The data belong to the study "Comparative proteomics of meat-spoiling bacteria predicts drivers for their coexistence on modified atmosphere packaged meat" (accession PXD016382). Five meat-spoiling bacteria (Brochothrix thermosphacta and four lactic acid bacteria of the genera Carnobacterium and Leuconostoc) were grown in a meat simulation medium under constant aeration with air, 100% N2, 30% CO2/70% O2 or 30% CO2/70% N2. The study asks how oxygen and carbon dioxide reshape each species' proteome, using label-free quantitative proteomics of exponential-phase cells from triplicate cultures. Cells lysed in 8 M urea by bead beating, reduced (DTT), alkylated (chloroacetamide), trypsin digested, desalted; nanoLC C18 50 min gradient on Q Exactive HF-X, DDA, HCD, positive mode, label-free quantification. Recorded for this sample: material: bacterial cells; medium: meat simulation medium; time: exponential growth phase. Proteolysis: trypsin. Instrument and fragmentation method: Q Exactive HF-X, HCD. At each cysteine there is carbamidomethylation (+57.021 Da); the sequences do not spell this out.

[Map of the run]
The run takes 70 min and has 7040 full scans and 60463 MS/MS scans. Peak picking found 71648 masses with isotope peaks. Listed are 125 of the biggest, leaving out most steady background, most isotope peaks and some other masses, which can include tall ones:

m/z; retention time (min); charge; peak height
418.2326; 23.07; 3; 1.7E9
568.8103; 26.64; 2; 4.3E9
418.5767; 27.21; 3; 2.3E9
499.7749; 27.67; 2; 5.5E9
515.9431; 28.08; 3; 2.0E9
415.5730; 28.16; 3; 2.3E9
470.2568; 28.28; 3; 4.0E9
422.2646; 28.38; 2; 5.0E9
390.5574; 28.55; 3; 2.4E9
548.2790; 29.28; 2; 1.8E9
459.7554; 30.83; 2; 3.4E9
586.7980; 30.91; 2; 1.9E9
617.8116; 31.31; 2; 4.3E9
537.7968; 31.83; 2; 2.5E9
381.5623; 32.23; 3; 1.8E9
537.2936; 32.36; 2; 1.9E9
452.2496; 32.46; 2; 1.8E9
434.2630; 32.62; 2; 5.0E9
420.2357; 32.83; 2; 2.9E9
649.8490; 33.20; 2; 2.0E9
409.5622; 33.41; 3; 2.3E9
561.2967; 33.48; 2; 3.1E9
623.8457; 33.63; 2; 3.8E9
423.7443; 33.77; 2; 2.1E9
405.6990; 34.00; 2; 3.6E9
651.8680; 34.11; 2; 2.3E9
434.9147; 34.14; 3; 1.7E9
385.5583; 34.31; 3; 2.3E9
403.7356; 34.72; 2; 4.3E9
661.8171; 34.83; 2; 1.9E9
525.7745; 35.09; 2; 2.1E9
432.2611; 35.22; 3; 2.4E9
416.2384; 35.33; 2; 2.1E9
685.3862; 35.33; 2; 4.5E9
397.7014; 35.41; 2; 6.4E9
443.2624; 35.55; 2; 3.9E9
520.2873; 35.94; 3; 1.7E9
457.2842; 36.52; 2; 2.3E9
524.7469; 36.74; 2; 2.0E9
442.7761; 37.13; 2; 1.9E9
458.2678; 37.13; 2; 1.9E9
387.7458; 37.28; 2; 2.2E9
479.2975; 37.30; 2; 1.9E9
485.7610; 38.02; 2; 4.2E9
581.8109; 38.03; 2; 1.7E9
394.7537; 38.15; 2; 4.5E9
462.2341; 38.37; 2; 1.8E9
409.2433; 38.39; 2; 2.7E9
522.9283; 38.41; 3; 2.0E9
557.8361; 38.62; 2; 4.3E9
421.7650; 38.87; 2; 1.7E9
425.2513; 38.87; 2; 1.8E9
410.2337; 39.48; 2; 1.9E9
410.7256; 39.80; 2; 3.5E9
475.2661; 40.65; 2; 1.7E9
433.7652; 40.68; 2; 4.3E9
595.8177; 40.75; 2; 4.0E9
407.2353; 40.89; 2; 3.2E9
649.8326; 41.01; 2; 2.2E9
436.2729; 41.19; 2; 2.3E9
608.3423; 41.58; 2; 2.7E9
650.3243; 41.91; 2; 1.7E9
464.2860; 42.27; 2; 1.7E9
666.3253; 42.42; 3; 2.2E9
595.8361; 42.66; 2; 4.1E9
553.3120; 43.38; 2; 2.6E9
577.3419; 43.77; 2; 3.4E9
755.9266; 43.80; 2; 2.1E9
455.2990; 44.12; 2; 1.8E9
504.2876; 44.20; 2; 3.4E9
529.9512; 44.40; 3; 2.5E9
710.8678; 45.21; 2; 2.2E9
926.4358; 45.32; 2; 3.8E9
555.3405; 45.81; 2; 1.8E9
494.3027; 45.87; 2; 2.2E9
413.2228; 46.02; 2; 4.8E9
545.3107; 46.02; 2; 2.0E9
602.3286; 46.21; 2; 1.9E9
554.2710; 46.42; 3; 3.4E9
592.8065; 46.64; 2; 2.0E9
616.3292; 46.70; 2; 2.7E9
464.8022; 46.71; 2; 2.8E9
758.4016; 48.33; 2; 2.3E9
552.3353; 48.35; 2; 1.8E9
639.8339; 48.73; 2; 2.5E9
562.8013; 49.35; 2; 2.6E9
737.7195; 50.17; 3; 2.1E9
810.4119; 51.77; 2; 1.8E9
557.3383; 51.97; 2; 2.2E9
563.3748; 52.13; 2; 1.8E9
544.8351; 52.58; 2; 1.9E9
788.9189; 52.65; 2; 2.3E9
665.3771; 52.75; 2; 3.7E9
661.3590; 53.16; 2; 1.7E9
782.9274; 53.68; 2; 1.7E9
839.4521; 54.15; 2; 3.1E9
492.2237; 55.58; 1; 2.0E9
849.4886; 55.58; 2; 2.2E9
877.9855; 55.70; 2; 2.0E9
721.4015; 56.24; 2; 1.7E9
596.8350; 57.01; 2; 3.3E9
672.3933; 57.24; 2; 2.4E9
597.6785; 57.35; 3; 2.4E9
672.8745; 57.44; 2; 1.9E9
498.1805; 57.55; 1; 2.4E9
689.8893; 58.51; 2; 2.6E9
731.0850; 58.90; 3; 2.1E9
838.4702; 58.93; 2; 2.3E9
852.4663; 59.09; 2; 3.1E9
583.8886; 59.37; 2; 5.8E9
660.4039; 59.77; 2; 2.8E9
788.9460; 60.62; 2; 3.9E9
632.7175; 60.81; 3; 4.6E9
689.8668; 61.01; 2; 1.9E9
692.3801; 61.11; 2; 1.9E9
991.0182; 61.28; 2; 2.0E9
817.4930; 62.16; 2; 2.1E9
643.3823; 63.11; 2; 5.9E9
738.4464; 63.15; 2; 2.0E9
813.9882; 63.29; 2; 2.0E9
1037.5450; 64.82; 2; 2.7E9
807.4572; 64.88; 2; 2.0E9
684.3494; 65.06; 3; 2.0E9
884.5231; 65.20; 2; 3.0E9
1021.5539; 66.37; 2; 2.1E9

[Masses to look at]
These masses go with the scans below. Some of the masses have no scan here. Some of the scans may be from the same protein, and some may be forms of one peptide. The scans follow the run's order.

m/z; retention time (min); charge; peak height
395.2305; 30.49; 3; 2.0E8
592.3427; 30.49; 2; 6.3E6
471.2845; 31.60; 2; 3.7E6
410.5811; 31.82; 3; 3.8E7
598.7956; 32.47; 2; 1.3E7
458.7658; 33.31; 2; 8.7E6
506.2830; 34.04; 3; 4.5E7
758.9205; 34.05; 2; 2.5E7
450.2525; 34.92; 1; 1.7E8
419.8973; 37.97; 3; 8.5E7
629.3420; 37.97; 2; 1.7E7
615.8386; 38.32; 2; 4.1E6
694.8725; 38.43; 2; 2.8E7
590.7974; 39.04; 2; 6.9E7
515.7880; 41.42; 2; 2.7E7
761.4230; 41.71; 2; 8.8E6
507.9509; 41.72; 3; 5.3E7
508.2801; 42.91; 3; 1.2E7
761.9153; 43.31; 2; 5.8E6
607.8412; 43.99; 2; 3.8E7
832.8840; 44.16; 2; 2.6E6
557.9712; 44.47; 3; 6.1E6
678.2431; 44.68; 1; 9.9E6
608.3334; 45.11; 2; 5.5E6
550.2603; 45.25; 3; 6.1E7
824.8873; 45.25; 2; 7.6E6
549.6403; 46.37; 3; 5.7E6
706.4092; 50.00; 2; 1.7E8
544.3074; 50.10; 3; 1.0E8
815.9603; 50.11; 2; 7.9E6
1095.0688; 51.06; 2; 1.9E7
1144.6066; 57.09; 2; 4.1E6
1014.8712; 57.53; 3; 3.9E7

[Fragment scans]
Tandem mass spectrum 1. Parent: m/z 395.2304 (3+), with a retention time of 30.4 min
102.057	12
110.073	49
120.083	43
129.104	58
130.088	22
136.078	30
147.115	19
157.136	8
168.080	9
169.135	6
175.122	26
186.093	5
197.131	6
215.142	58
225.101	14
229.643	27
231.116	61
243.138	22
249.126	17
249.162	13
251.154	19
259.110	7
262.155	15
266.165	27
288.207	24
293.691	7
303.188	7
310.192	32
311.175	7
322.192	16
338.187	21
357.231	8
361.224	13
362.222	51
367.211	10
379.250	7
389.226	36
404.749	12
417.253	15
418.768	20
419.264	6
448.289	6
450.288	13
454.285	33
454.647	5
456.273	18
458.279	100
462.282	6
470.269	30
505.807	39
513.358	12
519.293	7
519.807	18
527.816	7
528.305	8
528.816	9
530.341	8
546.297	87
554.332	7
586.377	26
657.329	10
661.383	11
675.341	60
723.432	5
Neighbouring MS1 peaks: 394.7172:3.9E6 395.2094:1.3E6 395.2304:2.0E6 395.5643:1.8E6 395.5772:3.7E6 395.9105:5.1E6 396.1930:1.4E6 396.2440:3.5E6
Rank 1: EFALHKPVSR
Match probability: 99%
Could also be: none in contention
Marked peaks: [(102.057, "a1"), (110.073, "imm. H"), (120.083, "imm. F"), (175.122, "y1"), (229.643, "y4++"), (249.126, "a2"), (259.110, "b2-H2O"), (262.155, "y2"), (293.691, "y5++"), (322.192, "int. ALH"), (361.224, "y3"), (362.222, "y6++"), (379.250, "int. LHK"), (389.226, "precursor-H2O+++"), (418.768, "y7++"), (450.288, "int. ALHK"), (454.285, "y8++"), (458.279, "y4"), (527.816, "y9++"), (586.377, "y5"), (723.432, "y6")]

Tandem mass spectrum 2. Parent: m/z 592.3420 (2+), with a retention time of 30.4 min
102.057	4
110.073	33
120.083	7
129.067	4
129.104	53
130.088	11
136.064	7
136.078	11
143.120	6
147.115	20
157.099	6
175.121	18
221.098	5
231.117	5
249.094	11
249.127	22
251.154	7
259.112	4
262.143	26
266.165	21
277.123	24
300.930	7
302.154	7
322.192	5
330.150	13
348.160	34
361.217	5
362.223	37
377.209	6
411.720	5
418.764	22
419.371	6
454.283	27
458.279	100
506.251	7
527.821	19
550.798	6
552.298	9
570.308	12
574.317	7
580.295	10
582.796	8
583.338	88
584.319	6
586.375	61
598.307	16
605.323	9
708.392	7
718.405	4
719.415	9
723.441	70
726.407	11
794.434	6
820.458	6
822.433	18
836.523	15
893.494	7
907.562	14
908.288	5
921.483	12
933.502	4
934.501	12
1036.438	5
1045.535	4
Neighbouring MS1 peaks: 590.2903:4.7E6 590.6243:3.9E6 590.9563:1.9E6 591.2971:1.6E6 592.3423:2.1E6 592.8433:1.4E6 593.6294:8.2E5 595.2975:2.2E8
Same neutral mass as scan 1, in a different charge state and at about the same time. Recurring here: that scan's y1, y4, y5, y6, y6++, y7++, y8++ and y9++.
Rank 1: EFALHKPVSR
Match probability: 99%
Could also be: none in contention
Marked peaks: [(102.057, "a1"), (110.073, "imm. H"), (120.083, "imm. F"), (175.121, "y1"), (249.127, "a2"), (251.154, "int. LH"), (259.112, "b2-H2O"), (266.165, "int. HK"), (277.123, "b2"), (322.192, "int. ALH"), (330.150, "b3-H2O"), (348.160, "b3"), (362.223, "y6++"), (418.764, "y7++"), (454.283, "y8++"), (458.279, "y4"), (527.821, "y9++"), (570.308, "a5"), (580.295, "b5-H2O"), (583.338, "precursor-H2O++"), (586.375, "y5"), (598.307, "b5"), (708.392, "b6-H2O"), (723.441, "y6"), (726.407, "b6"), (836.523, "y7"), (907.562, "y8")]

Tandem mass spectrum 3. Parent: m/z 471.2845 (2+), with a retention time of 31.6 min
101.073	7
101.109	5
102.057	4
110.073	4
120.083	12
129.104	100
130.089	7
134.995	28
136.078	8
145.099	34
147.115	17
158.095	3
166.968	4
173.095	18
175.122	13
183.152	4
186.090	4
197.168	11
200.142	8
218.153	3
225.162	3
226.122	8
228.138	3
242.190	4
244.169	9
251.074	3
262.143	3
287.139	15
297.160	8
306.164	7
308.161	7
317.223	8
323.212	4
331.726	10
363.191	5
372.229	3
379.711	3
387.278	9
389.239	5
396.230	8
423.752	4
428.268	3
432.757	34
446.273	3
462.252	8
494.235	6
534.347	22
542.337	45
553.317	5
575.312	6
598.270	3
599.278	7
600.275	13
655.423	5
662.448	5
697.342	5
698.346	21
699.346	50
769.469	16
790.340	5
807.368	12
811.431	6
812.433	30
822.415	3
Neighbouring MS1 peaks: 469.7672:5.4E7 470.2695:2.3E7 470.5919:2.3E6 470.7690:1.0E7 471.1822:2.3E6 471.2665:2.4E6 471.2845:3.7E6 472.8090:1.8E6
Rank 1: TANIPQAVK
Match probability: 90%
Could also be: none in contention
Marked peaks: [(101.073, "imm. Q"), (101.109, "imm. K"), (129.104, "y1-H2O"), (130.089, "y1-NH3"), (145.099, "a2"), (147.115, "y1"), (173.095, "b2"), (287.139, "b3"), (297.160, "int. PQA"), (317.223, "y3"), (396.230, "int. ANIP"), (542.337, "y5"), (655.423, "y6"), (769.469, "y7")]

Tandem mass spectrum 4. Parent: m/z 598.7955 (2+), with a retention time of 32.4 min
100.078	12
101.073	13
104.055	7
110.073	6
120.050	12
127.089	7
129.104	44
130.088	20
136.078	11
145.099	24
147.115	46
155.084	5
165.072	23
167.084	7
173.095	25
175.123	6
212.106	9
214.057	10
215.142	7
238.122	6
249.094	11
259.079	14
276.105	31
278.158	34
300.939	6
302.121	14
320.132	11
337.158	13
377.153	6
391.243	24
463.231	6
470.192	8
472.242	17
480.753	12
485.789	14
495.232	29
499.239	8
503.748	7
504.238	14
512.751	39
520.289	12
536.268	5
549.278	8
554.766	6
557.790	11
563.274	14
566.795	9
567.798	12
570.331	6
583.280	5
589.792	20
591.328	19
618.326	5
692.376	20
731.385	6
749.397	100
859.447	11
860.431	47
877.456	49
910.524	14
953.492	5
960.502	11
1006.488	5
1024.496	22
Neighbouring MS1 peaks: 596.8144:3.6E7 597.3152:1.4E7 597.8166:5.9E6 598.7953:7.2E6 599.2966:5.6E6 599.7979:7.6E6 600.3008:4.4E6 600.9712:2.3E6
Rank 1: ATM(+15.99)QGTAELMK
Match probability: 99%
Could also be: none in contention
Marked peaks: [(101.073, "imm. Q"), (104.055, "imm. M"), (129.104, "y1-H2O"), (130.088, "y1-NH3"), (145.099, "a2"), (147.115, "y1"), (155.084, "b2-H2O"), (173.095, "b2"), (249.094, "int. TM(+15.99)"), (276.105, "int. M(+15.99)Q"), (278.158, "y2"), (302.121, "b3-H2O"), (320.132, "b3"), (377.153, "int. TM(+15.99)Q"), (391.243, "y3"), (480.753, "y9-CH4SO++"), (503.748, "y9-H2O++"), (504.238, "y9-NH3++"), (512.751, "y9++"), (520.289, "y4"), (554.766, "y10-NH3++"), (563.274, "y10++"), (566.795, "precursor-CH4SO++"), (589.792, "precursor-H2O++"), (591.328, "y5"), (692.376, "y6"), (731.385, "y7-H2O"), (749.397, "y7"), (859.447, "y8-H2O"), (860.431, "y8-NH3"), (877.456, "y8"), (960.502, "y9-CH4SO"), (1006.488, "y9-H2O"), (1024.496, "y9")]

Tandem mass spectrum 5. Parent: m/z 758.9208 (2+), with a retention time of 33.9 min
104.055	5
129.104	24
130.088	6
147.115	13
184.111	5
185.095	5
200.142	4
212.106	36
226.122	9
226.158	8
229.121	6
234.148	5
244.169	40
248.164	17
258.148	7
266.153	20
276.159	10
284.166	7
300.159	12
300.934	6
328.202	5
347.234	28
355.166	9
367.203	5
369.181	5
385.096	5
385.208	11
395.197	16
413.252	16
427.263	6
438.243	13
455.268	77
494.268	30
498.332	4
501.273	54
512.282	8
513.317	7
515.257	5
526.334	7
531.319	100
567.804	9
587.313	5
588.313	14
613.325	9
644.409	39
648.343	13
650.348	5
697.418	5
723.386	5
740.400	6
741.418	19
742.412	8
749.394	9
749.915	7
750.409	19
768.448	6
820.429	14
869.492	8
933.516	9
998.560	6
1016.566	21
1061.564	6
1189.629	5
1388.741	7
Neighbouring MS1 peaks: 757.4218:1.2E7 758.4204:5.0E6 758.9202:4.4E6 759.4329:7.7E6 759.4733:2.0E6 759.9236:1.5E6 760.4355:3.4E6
Rank 1: KAQQQLATFPQEK
Match probability: 99%
Could also be: none in contention
Marked peaks: [(129.104, "y1-H2O"), (130.088, "y1-NH3"), (147.115, "y1"), (200.142, "b2"), (258.148, "y2-H2O"), (276.159, "y2"), (328.202, "b3"), (355.166, "int. PQE"), (501.273, "y4"), (648.343, "y5"), (650.348, "y11-H2O++"), (749.394, "y6"), (749.915, "precursor-H2O++"), (750.409, "precursor-NH3++"), (768.448, "b7"), (820.429, "y7"), (869.492, "b8"), (933.516, "y8"), (998.560, "b9-H2O"), (1016.566, "b9"), (1189.629, "y10"), (1388.741, "y12")]

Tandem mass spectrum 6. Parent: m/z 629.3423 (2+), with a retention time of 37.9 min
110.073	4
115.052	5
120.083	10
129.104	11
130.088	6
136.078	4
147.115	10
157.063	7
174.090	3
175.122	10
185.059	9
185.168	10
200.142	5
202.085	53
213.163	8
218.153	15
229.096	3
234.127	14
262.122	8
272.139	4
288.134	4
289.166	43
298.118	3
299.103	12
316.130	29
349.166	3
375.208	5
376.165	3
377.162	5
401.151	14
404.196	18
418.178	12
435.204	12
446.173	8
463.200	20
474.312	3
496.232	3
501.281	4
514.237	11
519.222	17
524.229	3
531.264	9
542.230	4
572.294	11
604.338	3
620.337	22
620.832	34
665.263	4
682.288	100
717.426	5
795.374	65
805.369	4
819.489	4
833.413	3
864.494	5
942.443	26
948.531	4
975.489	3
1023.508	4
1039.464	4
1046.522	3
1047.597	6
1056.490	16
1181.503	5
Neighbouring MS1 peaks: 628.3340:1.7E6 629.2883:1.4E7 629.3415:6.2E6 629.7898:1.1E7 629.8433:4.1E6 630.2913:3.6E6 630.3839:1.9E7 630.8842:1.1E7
Rank 1: QGAHFLSVAEAK
Match probability: 90%
Could also be: none in contention
Marked peaks: [(110.073, "imm. H"), (120.083, "imm. F"), (129.104, "y1-H2O"), (130.088, "y1-NH3"), (147.115, "y1"), (200.142, "y2-H2O"), (218.153, "y2"), (377.162, "b4-NH3"), (501.281, "y9++"), (524.229, "b5-NH3"), (604.338, "y6"), (620.337, "precursor-H2O++"), (620.832, "precursor-NH3++"), (717.426, "y7"), (864.494, "y8"), (1023.508, "b10-NH3")]
Probably co-isolated: SNNFIYDDNR/2 at m/z 629.29, with y1 175.122, b2 202.085, y2 289.166, b3 316.130, y3 404.196, b4 463.200, y4 519.222, y5 682.288, y6 795.374, y7 942.443, y8 1056.490

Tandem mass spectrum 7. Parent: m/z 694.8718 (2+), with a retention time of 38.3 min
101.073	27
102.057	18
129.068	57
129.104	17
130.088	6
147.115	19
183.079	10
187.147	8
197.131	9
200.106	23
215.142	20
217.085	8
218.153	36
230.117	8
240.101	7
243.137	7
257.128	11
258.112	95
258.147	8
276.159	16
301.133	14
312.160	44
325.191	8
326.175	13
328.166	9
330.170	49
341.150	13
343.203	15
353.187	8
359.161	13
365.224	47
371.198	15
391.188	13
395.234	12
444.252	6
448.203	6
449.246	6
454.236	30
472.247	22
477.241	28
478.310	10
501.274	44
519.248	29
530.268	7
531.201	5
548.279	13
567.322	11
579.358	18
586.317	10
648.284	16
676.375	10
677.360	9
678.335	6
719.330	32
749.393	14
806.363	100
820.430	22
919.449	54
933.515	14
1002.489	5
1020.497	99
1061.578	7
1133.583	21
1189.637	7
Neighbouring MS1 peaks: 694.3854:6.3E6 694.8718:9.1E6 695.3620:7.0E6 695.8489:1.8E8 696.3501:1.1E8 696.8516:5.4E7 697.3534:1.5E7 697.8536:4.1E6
Compared with scan 5, the neutral mass is about 128.10 Da lighter. Shared peaks include scan 5's y1, y2, y4, y6, y7, y8 and y10. Moved by the same mass: scan 5's b3 to 200.106 (b2 here).
Rank 1: AQQQLATFPQEK
Match probability: 99%
Could also be: none in contention
Marked peaks: [(101.073, "imm. Q"), (102.057, "imm. E"), (129.104, "y1-H2O"), (130.088, "y1-NH3"), (147.115, "y1"), (183.079, "b2-NH3"), (200.106, "b2"), (258.147, "y2-H2O"), (276.159, "y2"), (328.166, "b3"), (501.274, "y4"), (586.317, "y10-H2O++"), (749.393, "y6"), (820.430, "y7"), (933.515, "y8"), (1061.578, "y9"), (1189.637, "y10")]
Probably co-isolated: GAEITISAEGADEK/2 at m/z 695.85, with b2 129.068, b3 258.112, b4 371.198, y3 391.188, b5 472.247, y5 519.248, y7 719.330, y8 806.363, y9 919.449, y10 1020.497, y11 1133.583

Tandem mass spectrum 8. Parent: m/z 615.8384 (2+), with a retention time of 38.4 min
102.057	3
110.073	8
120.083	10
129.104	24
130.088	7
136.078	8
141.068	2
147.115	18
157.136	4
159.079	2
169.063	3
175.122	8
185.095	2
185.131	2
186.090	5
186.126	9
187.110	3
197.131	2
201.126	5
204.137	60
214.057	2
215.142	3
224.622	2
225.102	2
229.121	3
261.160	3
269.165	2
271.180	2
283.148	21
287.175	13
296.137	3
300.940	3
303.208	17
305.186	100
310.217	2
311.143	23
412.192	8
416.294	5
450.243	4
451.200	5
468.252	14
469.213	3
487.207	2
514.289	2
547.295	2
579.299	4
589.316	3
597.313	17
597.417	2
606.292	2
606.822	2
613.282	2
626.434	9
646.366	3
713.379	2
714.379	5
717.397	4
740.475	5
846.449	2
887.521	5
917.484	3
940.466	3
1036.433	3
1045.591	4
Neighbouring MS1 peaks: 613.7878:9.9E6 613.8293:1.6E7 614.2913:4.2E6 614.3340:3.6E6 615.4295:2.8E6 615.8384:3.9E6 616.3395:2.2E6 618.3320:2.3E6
Rank 1: ANGTM(+15.99)NPLIVGK
Match probability: 99%
Could also be: none in contention
Marked peaks: [(129.104, "y1-H2O"), (130.088, "y1-NH3"), (147.115, "y1"), (169.063, "b2-NH3"), (186.090, "b2"), (186.126, "y2-H2O"), (187.110, "y2-NH3"), (204.137, "y2"), (225.102, "b3-H2O"), (303.208, "y3"), (416.294, "y4"), (514.289, "y10-H2O++"), (626.434, "y6"), (740.475, "y7"), (887.521, "y8"), (1045.591, "y10")]

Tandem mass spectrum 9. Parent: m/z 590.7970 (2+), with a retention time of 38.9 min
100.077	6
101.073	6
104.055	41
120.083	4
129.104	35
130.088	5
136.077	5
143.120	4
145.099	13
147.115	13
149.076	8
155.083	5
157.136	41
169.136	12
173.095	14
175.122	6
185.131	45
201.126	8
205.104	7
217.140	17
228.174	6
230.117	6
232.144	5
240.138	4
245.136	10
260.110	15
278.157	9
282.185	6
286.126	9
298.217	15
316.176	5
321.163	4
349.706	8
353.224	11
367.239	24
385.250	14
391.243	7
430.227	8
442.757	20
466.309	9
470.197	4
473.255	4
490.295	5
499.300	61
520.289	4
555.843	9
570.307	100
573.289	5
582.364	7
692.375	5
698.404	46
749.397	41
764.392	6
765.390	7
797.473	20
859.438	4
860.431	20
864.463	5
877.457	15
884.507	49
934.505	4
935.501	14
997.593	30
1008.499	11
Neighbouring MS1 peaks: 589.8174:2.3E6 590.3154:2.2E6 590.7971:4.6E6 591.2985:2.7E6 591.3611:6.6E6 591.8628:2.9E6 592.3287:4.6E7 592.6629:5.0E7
Relative to scan 4, this peptide measures about 16.00 Da lighter. The peaks in common include that scan's b2, y1, y2, y3, y4, y6, y7 and y8. Shifted by that mass: that scan's y9 to 1008.499.
Rank 1: ATMQGTAELMK
Match probability: 99%
Could also be: none in contention
Marked peaks: [(101.073, "imm. Q"), (104.055, "imm. M"), (129.104, "y1-H2O"), (130.088, "y1-NH3"), (145.099, "a2"), (147.115, "y1"), (155.083, "b2-H2O"), (173.095, "b2"), (230.117, "int. GTA"), (278.157, "y2"), (286.126, "b3-H2O"), (391.243, "y3"), (430.227, "y8-H2O++"), (520.289, "y4"), (692.375, "y6"), (749.397, "y7"), (860.431, "y8-NH3"), (877.457, "y8"), (1008.499, "y9")]

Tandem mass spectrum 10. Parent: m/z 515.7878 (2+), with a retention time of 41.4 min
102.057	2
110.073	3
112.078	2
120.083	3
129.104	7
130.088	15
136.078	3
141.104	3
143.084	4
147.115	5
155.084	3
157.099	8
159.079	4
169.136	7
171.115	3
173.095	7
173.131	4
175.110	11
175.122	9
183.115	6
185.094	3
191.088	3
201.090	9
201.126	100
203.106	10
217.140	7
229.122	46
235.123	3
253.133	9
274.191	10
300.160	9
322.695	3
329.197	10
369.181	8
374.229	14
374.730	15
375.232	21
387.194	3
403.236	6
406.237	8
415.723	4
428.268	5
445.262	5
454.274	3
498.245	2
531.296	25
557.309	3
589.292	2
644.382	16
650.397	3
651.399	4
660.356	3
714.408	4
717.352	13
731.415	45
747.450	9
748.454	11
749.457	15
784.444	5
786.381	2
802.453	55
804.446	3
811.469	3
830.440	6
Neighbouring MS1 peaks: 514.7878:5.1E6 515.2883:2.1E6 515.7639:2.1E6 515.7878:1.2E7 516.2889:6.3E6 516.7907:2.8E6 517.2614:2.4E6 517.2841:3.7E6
Rank 1: DLASIQEVR
Match probability: 99%
Could also be: none in contention
Marked peaks: [(102.057, "imm. E"), (159.079, "int. AS"), (175.122, "y1"), (201.126, "a2"), (229.122, "b2"), (274.191, "y2"), (300.160, "b3"), (322.695, "y5++"), (369.181, "b4-H2O"), (387.194, "b4"), (403.236, "y3"), (531.296, "y4"), (644.382, "y5"), (731.415, "y6"), (784.444, "y7-H2O"), (802.453, "y7")]

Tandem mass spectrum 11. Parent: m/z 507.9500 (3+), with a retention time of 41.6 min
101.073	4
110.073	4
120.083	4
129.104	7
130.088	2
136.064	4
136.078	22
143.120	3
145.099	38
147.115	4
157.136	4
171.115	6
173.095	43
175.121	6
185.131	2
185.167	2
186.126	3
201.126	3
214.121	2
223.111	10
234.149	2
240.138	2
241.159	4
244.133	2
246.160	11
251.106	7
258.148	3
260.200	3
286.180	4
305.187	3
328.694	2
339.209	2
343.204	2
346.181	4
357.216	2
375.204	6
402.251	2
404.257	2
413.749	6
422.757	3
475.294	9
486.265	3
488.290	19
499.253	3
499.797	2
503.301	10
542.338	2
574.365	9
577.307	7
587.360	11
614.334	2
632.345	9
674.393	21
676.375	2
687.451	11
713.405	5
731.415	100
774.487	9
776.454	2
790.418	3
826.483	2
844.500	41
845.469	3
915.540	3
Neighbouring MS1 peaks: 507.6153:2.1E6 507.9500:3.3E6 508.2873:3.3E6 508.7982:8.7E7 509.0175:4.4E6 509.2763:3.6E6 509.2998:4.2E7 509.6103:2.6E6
Rank 1: KDYAVVNVETLNR at M+1
Match probability: 90%
Could also be: none in contention
Marked peaks: [(136.078, "imm. Y"), (175.121, "y1"), (244.133, "b2"), (402.251, "y3"), (503.301, "y4"), (577.307, "b5"), (614.334, "y5-H2O"), (632.345, "y5"), (676.375, "b6"), (713.405, "y6-H2O"), (731.415, "y6"), (790.418, "b7")]
Probably co-isolated: TAIGSVIEAR/2 at m/z 508.80, with b2 173.095, y2 246.160, b3 286.180, b4 343.204, y3 375.204, y4 488.290, y5 587.360, y6 674.393, y8 844.500, y9 915.540

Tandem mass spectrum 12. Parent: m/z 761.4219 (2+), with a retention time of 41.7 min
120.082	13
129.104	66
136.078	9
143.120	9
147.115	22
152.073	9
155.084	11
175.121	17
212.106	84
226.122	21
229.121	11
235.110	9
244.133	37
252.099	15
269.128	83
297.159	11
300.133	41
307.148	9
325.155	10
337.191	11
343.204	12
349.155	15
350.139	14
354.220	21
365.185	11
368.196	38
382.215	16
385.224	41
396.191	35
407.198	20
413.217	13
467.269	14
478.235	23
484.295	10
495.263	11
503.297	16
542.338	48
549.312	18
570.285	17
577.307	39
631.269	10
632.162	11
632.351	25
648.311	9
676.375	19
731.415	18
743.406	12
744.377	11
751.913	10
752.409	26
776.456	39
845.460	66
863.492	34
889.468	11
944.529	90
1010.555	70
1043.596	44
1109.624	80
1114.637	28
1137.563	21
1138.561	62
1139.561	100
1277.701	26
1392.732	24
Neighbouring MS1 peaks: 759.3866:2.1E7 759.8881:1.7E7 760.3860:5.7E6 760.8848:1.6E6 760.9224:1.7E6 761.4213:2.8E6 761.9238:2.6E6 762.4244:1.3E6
Rank 1: AGNGIVFSPHPNALK
Match probability: 90%
Could also be: none in contention
Marked peaks: [(120.082, "imm. F"), (129.104, "y1-H2O"), (147.115, "y1"), (300.133, "b4"), (385.224, "a5"), (396.191, "b5-NH3"), (413.217, "b5"), (495.263, "b6-NH3"), (542.338, "y5"), (752.409, "precursor-H2O++"), (776.456, "y7"), (845.460, "y8-H2O"), (863.492, "y8"), (1010.555, "y9"), (1109.624, "y10")]
Probably co-isolated: KDYAVVNVETLNR/2 at m/z 760.91, with y1 175.121, b2 244.133, b3 407.198, b4 478.235, y4 503.297, b5 577.307, b6 676.375, y6 731.415, y8 944.529, y9 1043.596, y10 1114.637, y11 1277.701, y12 1392.732

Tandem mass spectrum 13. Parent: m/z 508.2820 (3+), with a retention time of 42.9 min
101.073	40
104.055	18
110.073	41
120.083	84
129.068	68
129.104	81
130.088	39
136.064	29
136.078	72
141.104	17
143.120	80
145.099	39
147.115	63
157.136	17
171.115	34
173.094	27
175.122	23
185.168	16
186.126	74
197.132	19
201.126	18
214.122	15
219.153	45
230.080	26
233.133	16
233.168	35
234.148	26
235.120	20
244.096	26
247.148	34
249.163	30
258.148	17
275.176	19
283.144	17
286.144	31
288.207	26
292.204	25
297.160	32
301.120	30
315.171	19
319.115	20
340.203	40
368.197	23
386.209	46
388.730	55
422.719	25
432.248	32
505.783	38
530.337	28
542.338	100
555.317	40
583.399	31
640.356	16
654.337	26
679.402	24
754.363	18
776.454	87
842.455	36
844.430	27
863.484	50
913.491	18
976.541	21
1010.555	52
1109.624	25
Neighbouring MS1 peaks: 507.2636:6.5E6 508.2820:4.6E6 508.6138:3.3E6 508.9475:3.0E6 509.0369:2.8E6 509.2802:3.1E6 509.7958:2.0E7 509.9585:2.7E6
Compared with scan 12, this peptide measures about 0.99 Da heavier. The peaks in common include scan 12's y1, y5, y7, y8, y9 and y10. Moved by the same mass: scan 12's b4 to 301.120.
Rank 1: AGN(+0.98)GIVFSPHPNALK
Match probability: 98%
Could also be: none in contention
Marked peaks: [(101.073, "a2"), (110.073, "imm. H"), (120.083, "imm. F"), (129.068, "b2"), (129.104, "y1-H2O"), (130.088, "y1-NH3"), (143.120, "int. GI-CO"), (147.115, "y1"), (171.115, "int. GI"), (219.153, "int. VF-CO"), (230.080, "int. GN(+0.98)G"), (244.096, "b3"), (247.148, "int. VF"), (283.144, "int. PNA"), (286.144, "int. N(+0.98)GI"), (301.120, "b4"), (340.203, "y6++"), (388.730, "y7++"), (432.248, "y8++"), (505.783, "y9++"), (542.338, "y5"), (555.317, "y10++"), (679.402, "y6"), (776.454, "y7"), (844.430, "b9"), (863.484, "y8"), (1010.555, "y9"), (1109.624, "y10")]

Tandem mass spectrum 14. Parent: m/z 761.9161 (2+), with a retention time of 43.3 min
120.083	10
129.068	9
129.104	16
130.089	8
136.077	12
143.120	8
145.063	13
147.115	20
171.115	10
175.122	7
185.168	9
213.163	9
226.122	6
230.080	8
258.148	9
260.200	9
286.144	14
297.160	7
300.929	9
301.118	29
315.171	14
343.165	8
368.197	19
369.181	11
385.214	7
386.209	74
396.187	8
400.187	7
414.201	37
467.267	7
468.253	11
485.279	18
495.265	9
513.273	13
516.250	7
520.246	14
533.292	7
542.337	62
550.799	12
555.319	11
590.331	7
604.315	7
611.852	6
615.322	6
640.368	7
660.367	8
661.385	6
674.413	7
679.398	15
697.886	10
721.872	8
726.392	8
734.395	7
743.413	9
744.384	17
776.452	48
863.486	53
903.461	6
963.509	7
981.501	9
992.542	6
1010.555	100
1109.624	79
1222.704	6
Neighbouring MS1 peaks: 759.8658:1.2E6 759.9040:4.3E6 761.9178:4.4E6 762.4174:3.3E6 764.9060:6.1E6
Same neutral mass as scan 13, at another charge and at about the same time. The peaks in common include that scan's y1, y5, y6, y7, y8, y9, y10 and y10++.
Rank 1: AGN(+0.98)GIVFSPHPNALK
Match probability: 99%
Could also be: none in contention
Marked peaks: [(120.083, "imm. F"), (129.068, "b2"), (129.104, "y1-H2O"), (130.089, "y1-NH3"), (143.120, "int. GI-CO"), (147.115, "y1"), (171.115, "int. GI"), (185.168, "int. IV-CO"), (213.163, "int. IV"), (230.080, "int. GN(+0.98)G"), (260.200, "y2"), (286.144, "int. N(+0.98)GI"), (301.118, "b4"), (343.165, "int. GN(+0.98)GI"), (385.214, "int. N(+0.98)GIV"), (386.209, "a5"), (414.201, "b5"), (485.279, "a6"), (495.265, "b6-H2O"), (513.273, "b6"), (542.337, "y5"), (555.319, "y10++"), (611.852, "y11++"), (640.368, "y12++"), (679.398, "y6"), (697.886, "y13++"), (726.392, "y14++"), (776.452, "y7"), (863.486, "y8"), (981.501, "b10"), (992.542, "y9-H2O"), (1010.555, "y9"), (1109.624, "y10"), (1222.704, "y11")]

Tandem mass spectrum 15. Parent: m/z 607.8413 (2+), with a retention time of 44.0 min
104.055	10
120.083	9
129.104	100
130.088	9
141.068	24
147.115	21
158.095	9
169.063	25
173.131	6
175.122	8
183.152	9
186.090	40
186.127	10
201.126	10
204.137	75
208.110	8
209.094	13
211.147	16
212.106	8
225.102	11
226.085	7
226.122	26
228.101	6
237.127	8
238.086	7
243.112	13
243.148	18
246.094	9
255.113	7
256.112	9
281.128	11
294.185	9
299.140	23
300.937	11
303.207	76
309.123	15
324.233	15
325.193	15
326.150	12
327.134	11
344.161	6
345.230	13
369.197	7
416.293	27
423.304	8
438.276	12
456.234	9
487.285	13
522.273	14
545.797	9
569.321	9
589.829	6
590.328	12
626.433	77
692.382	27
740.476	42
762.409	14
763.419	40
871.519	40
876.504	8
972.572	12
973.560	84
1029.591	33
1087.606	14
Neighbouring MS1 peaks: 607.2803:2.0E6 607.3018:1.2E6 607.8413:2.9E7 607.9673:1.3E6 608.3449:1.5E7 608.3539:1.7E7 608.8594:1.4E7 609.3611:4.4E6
Against scan 8, this peptide measures about 15.99 Da lighter. Recurring here: scan 8's b2, y1, y2, y3, y4, y6 and y7. Moved by the same mass: scan 8's y8 to 871.519, y10 to 1029.591.
Rank 1: ANGTMNPLIVGK
Match probability: 99%
Could also be: none in contention
Marked peaks: [(104.055, "imm. M"), (129.104, "y1-H2O"), (130.088, "y1-NH3"), (147.115, "y1"), (158.095, "a2"), (169.063, "b2-NH3"), (183.152, "int. PL-CO"), (186.090, "b2"), (186.127, "y2-H2O"), (204.137, "y2"), (211.147, "int. PL"), (212.106, "int. NP"), (225.102, "b3-H2O"), (226.085, "b3-NH3"), (243.112, "b3"), (246.094, "int. MN"), (303.207, "y3"), (324.233, "int. PLI"), (325.193, "int. NPL"), (326.150, "b4-H2O"), (327.134, "b4-NH3"), (344.161, "b4"), (416.293, "y4"), (423.304, "int. PLIV"), (438.276, "int. NPLI"), (456.234, "int. MNPL"), (626.433, "y6"), (740.476, "y7"), (871.519, "y8"), (972.572, "y9"), (1029.591, "y10")]
Probably co-isolated: KNPLAGLGGNFK/2 at m/z 608.36, with b2 243.148, y2 294.185, y5 522.273, y7 692.382, y8 763.419, y9 876.504, y10 973.560, y11 1087.606

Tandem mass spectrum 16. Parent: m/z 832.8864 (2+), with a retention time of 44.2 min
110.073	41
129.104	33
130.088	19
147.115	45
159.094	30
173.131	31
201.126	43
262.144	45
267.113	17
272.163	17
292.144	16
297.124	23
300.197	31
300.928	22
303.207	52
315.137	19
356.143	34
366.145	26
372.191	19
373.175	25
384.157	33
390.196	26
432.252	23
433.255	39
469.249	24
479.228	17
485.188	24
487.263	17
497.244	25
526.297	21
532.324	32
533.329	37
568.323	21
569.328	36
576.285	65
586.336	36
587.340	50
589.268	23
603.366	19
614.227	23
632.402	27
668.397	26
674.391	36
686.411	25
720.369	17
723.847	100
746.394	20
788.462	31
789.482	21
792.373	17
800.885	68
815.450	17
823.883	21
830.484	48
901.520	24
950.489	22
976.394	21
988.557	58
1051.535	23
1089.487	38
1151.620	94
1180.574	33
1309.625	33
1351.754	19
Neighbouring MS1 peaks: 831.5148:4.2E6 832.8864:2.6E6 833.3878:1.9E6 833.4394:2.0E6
Rank 1: M(+15.99)AHEETGFGIWQDK
Match probability: 99%
Could also be: none in contention
Marked peaks: [(110.073, "imm. H"), (129.104, "y1-H2O"), (130.088, "y1-NH3"), (147.115, "y1"), (159.094, "imm. W"), (262.144, "y2"), (292.144, "b3-CH4SO"), (356.143, "b3"), (372.191, "y3-H2O"), (373.175, "y3-NH3"), (485.188, "b4"), (576.285, "y4"), (614.227, "b5"), (723.847, "y12++"), (746.394, "y6"), (800.885, "precursor-CH4SO++"), (823.883, "precursor-H2O++"), (950.489, "y8"), (976.394, "b9"), (1051.535, "y9"), (1089.487, "b10"), (1180.574, "y10"), (1309.625, "y11")]
Probably co-isolated: EGQSIYSAGVAGSIAAGK/2 at m/z 833.44, with b3 315.137, y8 674.391, y10 830.484, y11 901.520, y12 988.557, y13 1151.620

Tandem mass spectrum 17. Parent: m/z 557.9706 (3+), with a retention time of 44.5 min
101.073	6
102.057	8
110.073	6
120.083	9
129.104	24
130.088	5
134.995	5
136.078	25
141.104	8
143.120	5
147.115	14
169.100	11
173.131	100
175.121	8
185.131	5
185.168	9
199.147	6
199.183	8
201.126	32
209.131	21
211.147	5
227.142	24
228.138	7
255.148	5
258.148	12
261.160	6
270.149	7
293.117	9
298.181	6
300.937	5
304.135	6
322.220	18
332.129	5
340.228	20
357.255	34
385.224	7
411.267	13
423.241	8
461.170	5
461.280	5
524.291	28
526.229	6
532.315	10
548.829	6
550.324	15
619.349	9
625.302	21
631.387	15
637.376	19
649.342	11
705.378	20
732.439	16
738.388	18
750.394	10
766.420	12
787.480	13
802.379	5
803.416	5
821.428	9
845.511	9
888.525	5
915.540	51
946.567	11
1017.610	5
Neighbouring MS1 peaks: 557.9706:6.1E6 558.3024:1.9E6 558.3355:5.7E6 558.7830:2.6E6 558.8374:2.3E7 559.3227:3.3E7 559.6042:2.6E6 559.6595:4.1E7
Rank 1: HTDTAVILATGGSAMVK
Match probability: 90%
Could also be: none in contention
Marked peaks: [(110.073, "imm. H"), (129.104, "y1-H2O"), (130.088, "y1-NH3"), (147.115, "y1"), (526.229, "b5"), (625.302, "b6"), (649.342, "y7"), (738.388, "b7"), (750.394, "y8"), (803.416, "y9-H2O"), (821.428, "y9")]
Probably co-isolated: EGYEITTFR/2 at m/z 558.28, with y1 175.121, y3 423.241, y4 524.291, y5 637.376, y6 766.420

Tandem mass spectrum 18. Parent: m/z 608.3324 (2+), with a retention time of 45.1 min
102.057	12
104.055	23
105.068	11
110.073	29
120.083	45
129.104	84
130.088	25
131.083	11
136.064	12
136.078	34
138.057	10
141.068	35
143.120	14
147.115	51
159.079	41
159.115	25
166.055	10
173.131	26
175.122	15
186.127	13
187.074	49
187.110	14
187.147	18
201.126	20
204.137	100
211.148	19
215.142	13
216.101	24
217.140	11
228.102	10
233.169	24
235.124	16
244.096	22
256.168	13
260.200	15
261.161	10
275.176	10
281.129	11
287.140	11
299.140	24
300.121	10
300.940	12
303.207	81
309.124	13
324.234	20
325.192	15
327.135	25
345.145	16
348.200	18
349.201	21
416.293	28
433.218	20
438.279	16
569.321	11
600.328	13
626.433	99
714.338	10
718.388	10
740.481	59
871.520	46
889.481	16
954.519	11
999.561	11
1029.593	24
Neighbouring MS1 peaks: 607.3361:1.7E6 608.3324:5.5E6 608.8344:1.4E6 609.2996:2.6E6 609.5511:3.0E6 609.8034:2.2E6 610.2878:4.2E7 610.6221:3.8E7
Compared with scan 15, this peptide measures about 0.98 Da heavier. Recurring here: that scan's y1, y2, y3, y4, y6, y7, y8 and y10. Moved by the same mass: scan 15's b2 to 187.074, b3 to 244.096, b4 to 345.145.
Rank 1: AN(+0.98)GTMNPLIVGK
Match probability: 98%
Could also be: none in contention
Marked peaks: [(104.055, "imm. M"), (129.104, "y1-H2O"), (130.088, "y1-NH3"), (147.115, "y1"), (159.079, "a2"), (186.127, "y2-H2O"), (187.074, "b2"), (187.110, "y2-NH3"), (204.137, "y2"), (211.148, "int. PL"), (216.101, "a3"), (244.096, "b3"), (303.207, "y3"), (324.234, "int. PLI"), (325.192, "int. NPL"), (327.135, "b4-H2O"), (345.145, "b4"), (416.293, "y4"), (438.279, "int. NPLI"), (626.433, "y6"), (740.481, "y7"), (871.520, "y8"), (1029.593, "y10")]

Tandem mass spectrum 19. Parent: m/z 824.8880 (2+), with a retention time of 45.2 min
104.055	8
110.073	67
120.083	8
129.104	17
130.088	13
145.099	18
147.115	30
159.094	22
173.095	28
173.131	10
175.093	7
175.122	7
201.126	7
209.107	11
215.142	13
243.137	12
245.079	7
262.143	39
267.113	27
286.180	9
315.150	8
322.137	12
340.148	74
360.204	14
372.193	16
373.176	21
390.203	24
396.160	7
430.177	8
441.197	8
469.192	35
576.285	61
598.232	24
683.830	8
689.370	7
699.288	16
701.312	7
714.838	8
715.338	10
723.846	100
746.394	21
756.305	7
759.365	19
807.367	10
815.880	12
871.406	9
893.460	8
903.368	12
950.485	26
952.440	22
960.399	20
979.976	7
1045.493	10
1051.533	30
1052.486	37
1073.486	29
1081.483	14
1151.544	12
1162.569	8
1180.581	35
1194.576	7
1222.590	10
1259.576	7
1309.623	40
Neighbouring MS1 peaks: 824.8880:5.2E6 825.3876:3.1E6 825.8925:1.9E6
Against scan 16, the neutral mass is about 16.00 Da lighter. The peaks in common include scan 16's y2, y4, y6, y8, y9, y10, y11 and y12++. Moved by the same mass: that scan's b3 to 340.148, b4 to 469.192, b5 to 598.232, b9 to 960.399, b10 to 1073.486.
Rank 1: MAHEETGFGIWQDK
Match probability: 99%
Could also be: none in contention
Marked peaks: [(104.055, "imm. M"), (110.073, "imm. H"), (120.083, "imm. F"), (129.104, "y1-H2O"), (130.088, "y1-NH3"), (147.115, "y1"), (159.094, "imm. W"), (175.093, "a2"), (209.107, "int. AH"), (262.143, "y2"), (267.113, "int. HE"), (315.150, "int. WQ"), (322.137, "b3-H2O"), (340.148, "b3"), (372.193, "y3-H2O"), (373.176, "y3-NH3"), (390.203, "y3"), (430.177, "int. WQD"), (441.197, "a4"), (469.192, "b4"), (576.285, "y4"), (598.232, "b5"), (689.370, "y5"), (699.288, "b6"), (714.838, "y12-H2O++"), (715.338, "y12-NH3++"), (723.846, "y12++"), (746.394, "y6"), (756.305, "b7"), (759.365, "y13++"), (815.880, "precursor-H2O++"), (893.460, "y7"), (950.485, "y8"), (960.399, "b9"), (1045.493, "a10"), (1051.533, "y9"), (1073.486, "b10"), (1162.569, "y10-H2O"), (1180.581, "y10"), (1259.576, "b11"), (1309.623, "y11")]

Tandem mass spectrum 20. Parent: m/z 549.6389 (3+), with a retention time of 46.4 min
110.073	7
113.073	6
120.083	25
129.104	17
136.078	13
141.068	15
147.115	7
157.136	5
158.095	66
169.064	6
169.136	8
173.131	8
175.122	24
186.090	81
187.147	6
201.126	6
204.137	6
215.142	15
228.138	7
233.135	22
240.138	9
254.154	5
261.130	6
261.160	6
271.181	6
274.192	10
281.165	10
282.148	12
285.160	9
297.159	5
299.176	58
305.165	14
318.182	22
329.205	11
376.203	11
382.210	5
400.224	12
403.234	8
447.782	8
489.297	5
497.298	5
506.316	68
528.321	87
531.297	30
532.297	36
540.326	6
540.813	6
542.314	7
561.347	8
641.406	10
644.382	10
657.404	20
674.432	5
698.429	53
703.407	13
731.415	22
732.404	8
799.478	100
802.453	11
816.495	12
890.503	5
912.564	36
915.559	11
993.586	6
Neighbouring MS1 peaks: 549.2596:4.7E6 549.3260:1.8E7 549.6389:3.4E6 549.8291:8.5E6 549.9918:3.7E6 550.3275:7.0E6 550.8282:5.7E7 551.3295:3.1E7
Against scan 10, this peptide measures about 616.33 Da heavier. Recurring here: that scan's y1, y2, y3, y4, y5, y6 and y7.
Rank 1: M(+15.99)ILDKDLASIQEVR
Match probability: 99%
Could also be: none in contention
Marked peaks: [(158.095, "y1-NH3"), (175.122, "y1"), (233.135, "a2"), (261.130, "b2"), (274.192, "y2"), (403.234, "y3"), (531.297, "y4"), (644.382, "y5"), (731.415, "y6"), (802.453, "y7")]

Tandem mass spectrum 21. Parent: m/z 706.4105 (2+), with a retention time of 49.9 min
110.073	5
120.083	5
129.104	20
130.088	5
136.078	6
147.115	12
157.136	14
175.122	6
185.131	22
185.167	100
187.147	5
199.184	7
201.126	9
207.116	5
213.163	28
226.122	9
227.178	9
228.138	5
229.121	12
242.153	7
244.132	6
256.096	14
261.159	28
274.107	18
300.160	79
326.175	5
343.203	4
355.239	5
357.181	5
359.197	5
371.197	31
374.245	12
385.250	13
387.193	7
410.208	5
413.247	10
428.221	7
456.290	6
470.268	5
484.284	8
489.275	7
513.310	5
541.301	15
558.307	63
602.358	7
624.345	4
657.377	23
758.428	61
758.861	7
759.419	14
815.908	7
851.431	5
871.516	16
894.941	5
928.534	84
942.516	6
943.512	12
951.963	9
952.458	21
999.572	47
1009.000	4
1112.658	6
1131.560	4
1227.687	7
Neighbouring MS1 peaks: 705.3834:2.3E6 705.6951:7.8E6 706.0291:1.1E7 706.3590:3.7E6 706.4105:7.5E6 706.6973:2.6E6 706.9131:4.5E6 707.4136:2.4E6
Rank 1: IADLAGLTVPQSAR
Match probability: 99%
Could also be: none in contention
Marked peaks: [(157.136, "a2"), (175.122, "y1"), (185.131, "b2"), (201.126, "int. TV"), (226.122, "int. PQ"), (229.121, "int. DL"), (242.153, "int. LAG"), (300.160, "b3"), (343.203, "int. AGLT"), (355.239, "int. LAGL"), (357.181, "int. DLAG"), (371.197, "int. ADLA"), (385.250, "a4"), (413.247, "b4"), (456.290, "a5"), (484.284, "b5"), (513.310, "a6"), (541.301, "b6"), (558.307, "y5"), (657.377, "y6"), (758.428, "y7"), (871.516, "y8"), (928.534, "y9"), (999.572, "y10"), (1112.658, "y11"), (1227.687, "y12")]

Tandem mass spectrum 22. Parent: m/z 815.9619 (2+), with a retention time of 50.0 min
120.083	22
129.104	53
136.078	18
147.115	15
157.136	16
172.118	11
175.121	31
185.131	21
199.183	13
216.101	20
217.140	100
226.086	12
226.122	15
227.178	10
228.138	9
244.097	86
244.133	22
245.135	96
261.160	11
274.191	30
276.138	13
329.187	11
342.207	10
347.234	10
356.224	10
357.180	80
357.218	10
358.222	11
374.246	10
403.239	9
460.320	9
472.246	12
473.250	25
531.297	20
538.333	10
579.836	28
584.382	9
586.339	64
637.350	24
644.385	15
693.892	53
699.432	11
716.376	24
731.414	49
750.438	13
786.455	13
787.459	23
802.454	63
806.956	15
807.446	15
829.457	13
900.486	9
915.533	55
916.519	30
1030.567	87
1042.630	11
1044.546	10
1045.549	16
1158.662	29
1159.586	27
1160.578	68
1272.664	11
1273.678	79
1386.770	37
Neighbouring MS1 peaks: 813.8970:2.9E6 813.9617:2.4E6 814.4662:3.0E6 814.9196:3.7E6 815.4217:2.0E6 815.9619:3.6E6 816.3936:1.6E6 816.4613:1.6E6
Relative to scan 20, this peptide measures about 15.99 Da lighter. Shared peaks include scan 20's y1, y2, y3, y4, y5, y6 and y7.
Rank 1: MILDKDLASIQEVR
Match probability: 90%
Could also be: none in contention
Marked peaks: [(157.136, "int. LA-CO"), (175.121, "y1"), (185.131, "int. LA"), (199.183, "int. IL-CO"), (217.140, "a2"), (227.178, "int. IL"), (244.133, "int. DK"), (245.135, "b2"), (274.191, "y2"), (329.187, "int. SIQ"), (342.207, "int. ILD"), (357.218, "int. LDK"), (358.222, "b3"), (403.239, "y3"), (472.246, "int. LDKD"), (473.250, "b4"), (531.297, "y4"), (579.836, "y10++"), (637.350, "y11++"), (644.385, "y5"), (693.892, "y12++"), (716.376, "b6"), (731.414, "y6"), (750.438, "y13++"), (802.454, "y7"), (806.956, "precursor-H2O++"), (807.446, "precursor-NH3++"), (829.457, "b7"), (915.533, "y8"), (1030.567, "y9"), (1158.662, "y10"), (1386.770, "y12")]
Probably co-isolated: NELIDEESLPNSLR/2 at m/z 814.92, with b2 244.097, b3 357.180, y5 586.339, y7 786.455, y9 1044.546, y11 1272.664

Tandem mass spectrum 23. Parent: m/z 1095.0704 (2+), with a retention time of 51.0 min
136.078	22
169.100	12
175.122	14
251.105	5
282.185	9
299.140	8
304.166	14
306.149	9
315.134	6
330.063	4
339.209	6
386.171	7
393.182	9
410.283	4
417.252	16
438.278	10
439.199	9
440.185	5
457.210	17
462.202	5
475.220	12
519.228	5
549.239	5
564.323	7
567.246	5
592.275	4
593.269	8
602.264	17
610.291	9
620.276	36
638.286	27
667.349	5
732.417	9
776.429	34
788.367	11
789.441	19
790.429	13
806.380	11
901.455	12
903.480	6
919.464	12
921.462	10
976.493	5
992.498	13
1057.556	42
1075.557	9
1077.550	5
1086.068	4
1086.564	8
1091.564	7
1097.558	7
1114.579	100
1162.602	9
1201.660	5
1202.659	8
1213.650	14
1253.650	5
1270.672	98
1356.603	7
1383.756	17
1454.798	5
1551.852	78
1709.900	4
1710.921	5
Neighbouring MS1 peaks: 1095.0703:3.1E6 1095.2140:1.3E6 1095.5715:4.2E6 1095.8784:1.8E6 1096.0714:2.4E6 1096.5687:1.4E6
Rank 1: AAYSSGTPAIGVGPGNGPAFIER
Match probability: 99%
Could also be: none in contention
Marked peaks: [(136.078, "imm. Y"), (169.100, "int. PA"), (175.122, "y1"), (251.105, "int. YS"), (282.185, "int. PAI"), (304.166, "y2"), (306.149, "b3"), (339.209, "int. PAIG"), (393.182, "b4"), (417.252, "y3"), (438.278, "int. PAIGV"), (462.202, "b5-H2O"), (519.228, "b6-H2O"), (564.323, "y4"), (610.291, "a7"), (620.276, "b7-H2O"), (638.286, "b7"), (732.417, "y6"), (776.429, "y16++"), (788.367, "b9-H2O"), (789.441, "y7"), (806.380, "b9"), (901.455, "b10-H2O"), (903.480, "y8"), (919.464, "b10"), (976.493, "b11"), (1057.556, "y10"), (1075.557, "b12"), (1086.068, "precursor-H2O++"), (1086.564, "precursor-NH3++"), (1097.558, "y11-NH3"), (1114.579, "y11"), (1213.650, "y12"), (1253.650, "y13-NH3"), (1270.672, "y13"), (1383.756, "y14"), (1454.798, "y15"), (1551.852, "y16")]

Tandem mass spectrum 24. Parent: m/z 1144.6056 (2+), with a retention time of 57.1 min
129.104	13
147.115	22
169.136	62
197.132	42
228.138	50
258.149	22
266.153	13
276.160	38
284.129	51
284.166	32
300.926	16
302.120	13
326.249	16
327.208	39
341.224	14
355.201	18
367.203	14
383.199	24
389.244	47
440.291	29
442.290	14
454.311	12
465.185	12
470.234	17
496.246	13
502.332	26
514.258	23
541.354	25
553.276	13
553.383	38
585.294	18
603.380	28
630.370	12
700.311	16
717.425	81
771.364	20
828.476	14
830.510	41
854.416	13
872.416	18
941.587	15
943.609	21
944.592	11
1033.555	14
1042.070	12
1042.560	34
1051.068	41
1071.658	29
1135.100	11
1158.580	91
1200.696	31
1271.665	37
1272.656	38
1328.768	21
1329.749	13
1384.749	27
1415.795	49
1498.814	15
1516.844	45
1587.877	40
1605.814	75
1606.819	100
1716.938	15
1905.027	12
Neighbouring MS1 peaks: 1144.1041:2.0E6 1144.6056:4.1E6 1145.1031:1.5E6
Rank 1: GEPVSTEATSQEQLINTLIEK at M+1
Match probability: 99%
Could also be: none in contention
Marked peaks: [(129.104, "y1-H2O"), (147.115, "y1"), (169.136, "int. PV-CO"), (197.132, "int. PV"), (228.138, "int. IN"), (258.149, "y2-H2O"), (266.153, "int. PVS-H2O"), (276.160, "y2"), (284.129, "b3"), (284.166, "int. PVS"), (341.224, "int. LIN"), (355.201, "a4"), (383.199, "b4"), (389.244, "y3"), (470.234, "b5"), (502.332, "y4"), (514.258, "int. PVSTE"), (585.294, "int. PVSTEA"), (603.380, "y5"), (717.425, "y6"), (771.364, "b8"), (830.510, "y7"), (872.416, "b9"), (1042.070, "y19-H2O++"), (1042.560, "y19-NH3++"), (1051.068, "y19++"), (1071.658, "y9"), (1135.100, "precursor-H2O++"), (1200.696, "y10"), (1328.768, "y11"), (1415.795, "y12"), (1516.844, "y13"), (1587.877, "y14"), (1716.938, "y15"), (1905.027, "y17")]

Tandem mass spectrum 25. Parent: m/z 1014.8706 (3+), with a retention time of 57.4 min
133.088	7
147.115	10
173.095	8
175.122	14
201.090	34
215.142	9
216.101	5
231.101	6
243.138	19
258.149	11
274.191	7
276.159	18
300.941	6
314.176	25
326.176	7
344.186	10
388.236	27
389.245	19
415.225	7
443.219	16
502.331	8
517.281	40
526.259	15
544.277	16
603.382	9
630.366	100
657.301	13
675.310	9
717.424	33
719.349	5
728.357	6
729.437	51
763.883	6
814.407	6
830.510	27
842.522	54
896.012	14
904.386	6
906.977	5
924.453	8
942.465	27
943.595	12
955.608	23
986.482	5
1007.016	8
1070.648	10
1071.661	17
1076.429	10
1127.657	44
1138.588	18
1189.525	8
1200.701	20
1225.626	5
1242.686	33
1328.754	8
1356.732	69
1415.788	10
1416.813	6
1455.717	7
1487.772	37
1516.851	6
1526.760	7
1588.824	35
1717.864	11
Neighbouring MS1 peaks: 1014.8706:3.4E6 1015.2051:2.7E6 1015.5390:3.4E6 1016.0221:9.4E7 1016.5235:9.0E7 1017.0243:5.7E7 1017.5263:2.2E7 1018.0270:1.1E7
Rank 1: ELEDLRGEPVSTEATSQEQLINTLIEK
Match probability: 99%
Could also be: none in contention
Marked peaks: [(147.115, "y1"), (215.142, "a2"), (243.138, "b2"), (258.149, "y2-H2O"), (276.159, "y2"), (326.176, "int. EPV"), (344.186, "a3"), (389.245, "y3"), (502.331, "y4"), (603.382, "y5"), (717.424, "y6"), (719.349, "b13-H2O++"), (728.357, "b13++"), (763.883, "b14++"), (814.407, "b15++"), (830.510, "y7"), (924.453, "b8-H2O"), (942.465, "b8"), (943.595, "y8"), (986.482, "b18++"), (1071.661, "y9"), (1138.588, "b10"), (1200.701, "y10"), (1225.626, "b11"), (1328.754, "y11"), (1415.788, "y12"), (1455.717, "b13"), (1516.851, "y13"), (1526.760, "b14")]

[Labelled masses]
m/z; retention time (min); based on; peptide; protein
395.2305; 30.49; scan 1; EFALHKPVSR; Acetaldehyde dehydrogenase (Acetylating) (A0A1D2K2K3)
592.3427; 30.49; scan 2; EFALHKPVSR; Acetaldehyde dehydrogenase (Acetylating) (A0A1D2K2K3)
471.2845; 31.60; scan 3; TANIPQAVK; Acetaldehyde dehydrogenase (Acetylating) (A0A1D2K2K3)
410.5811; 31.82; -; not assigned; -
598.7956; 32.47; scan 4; ATM(+15.99)QGTAELMK; Acetaldehyde dehydrogenase (Acetylating) (A0A1D2K2K3)
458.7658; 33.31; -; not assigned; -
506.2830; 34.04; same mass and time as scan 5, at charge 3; KAQQQLATFPQEK; Acetaldehyde dehydrogenase (Acetylating) (A0A1D2K2K3)
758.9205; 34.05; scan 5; KAQQQLATFPQEK; Acetaldehyde dehydrogenase (Acetylating) (A0A1D2K2K3)
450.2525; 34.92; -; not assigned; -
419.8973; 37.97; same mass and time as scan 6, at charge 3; QGAHFLSVAEAK; Acetaldehyde dehydrogenase (Acetylating) (A0A1D2K2K3)
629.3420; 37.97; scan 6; QGAHFLSVAEAK; Acetaldehyde dehydrogenase (Acetylating) (A0A1D2K2K3)
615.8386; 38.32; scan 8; ANGTM(+15.99)NPLIVGK; Acetaldehyde dehydrogenase (Acetylating) (A0A1D2K2K3)
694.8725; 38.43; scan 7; AQQQLATFPQEK; Acetaldehyde dehydrogenase (Acetylating) (A0A1D2K2K3)
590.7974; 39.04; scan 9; ATMQGTAELMK; Acetaldehyde dehydrogenase (Acetylating) (A0A1D2K2K3)
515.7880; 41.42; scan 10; DLASIQEVR; Acetaldehyde dehydrogenase (Acetylating) (A0A1D2K2K3)
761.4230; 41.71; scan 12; AGNGIVFSPHPNALK; Acetaldehyde dehydrogenase (Acetylating) (A0A1D2K2K3)
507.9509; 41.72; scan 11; KDYAVVNVETLNR at M+1; rplO
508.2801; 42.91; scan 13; AGN(+0.98)GIVFSPHPNALK; Acetaldehyde dehydrogenase (Acetylating) (A0A1D2K2K3)
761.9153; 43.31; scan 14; AGN(+0.98)GIVFSPHPNALK; Acetaldehyde dehydrogenase (Acetylating) (A0A1D2K2K3)
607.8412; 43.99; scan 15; ANGTMNPLIVGK; Acetaldehyde dehydrogenase (Acetylating) (A0A1D2K2K3)
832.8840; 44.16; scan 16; M(+15.99)AHEETGFGIWQDK; Acetaldehyde dehydrogenase (Acetylating) (A0A1D2K2K3)
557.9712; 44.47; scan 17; HTDTAVILATGGSAMVK; Acetaldehyde dehydrogenase (Acetylating) (A0A1D2K2K3)
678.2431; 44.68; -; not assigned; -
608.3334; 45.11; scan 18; AN(+0.98)GTMNPLIVGK; Acetaldehyde dehydrogenase (Acetylating) (A0A1D2K2K3)
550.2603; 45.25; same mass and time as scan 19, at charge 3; MAHEETGFGIWQDK; Acetaldehyde dehydrogenase (Acetylating) (A0A1D2K2K3)
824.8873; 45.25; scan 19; MAHEETGFGIWQDK; Acetaldehyde dehydrogenase (Acetylating) (A0A1D2K2K3)
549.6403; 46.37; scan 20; M(+15.99)ILDKDLASIQEVR; Acetaldehyde dehydrogenase (Acetylating) (A0A1D2K2K3)
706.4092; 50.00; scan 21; IADLAGLTVPQSAR; Acetaldehyde dehydrogenase (Acetylating) (A0A1D2K2K3)
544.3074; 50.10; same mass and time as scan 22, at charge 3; MILDKDLASIQEVR; Acetaldehyde dehydrogenase (Acetylating) (A0A1D2K2K3)
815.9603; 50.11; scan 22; MILDKDLASIQEVR; Acetaldehyde dehydrogenase (Acetylating) (A0A1D2K2K3)
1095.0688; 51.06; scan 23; AAYSSGTPAIGVGPGNGPAFIER; Acetaldehyde dehydrogenase (Acetylating) (A0A1D2K2K3)
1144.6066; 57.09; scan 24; GEPVSTEATSQEQLINTLIEK at M+1; Acetaldehyde dehydrogenase (Acetylating) (A0A1D2K2K3)
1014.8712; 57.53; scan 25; ELEDLRGEPVSTEATSQEQLINTLIEK; Acetaldehyde dehydrogenase (Acetylating) (A0A1D2K2K3)

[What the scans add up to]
- Scans 1, 2, 3, 4, 5, 6, 7, 8, 9, 10, 12, 13, 14, 15, 16, 17, 18, 19, 20, 21, 22, 23, 24 and 25: 16 peptides of Acetaldehyde dehydrogenase (Acetylating) (CNY62_00185, A0A1D2K2K3). These scans cover residues 1-14, 22-34, 56-69, 134-148, 177-236, 273-284, 293-304, 309-322, 386-395 and 450-476 of its 482 residues.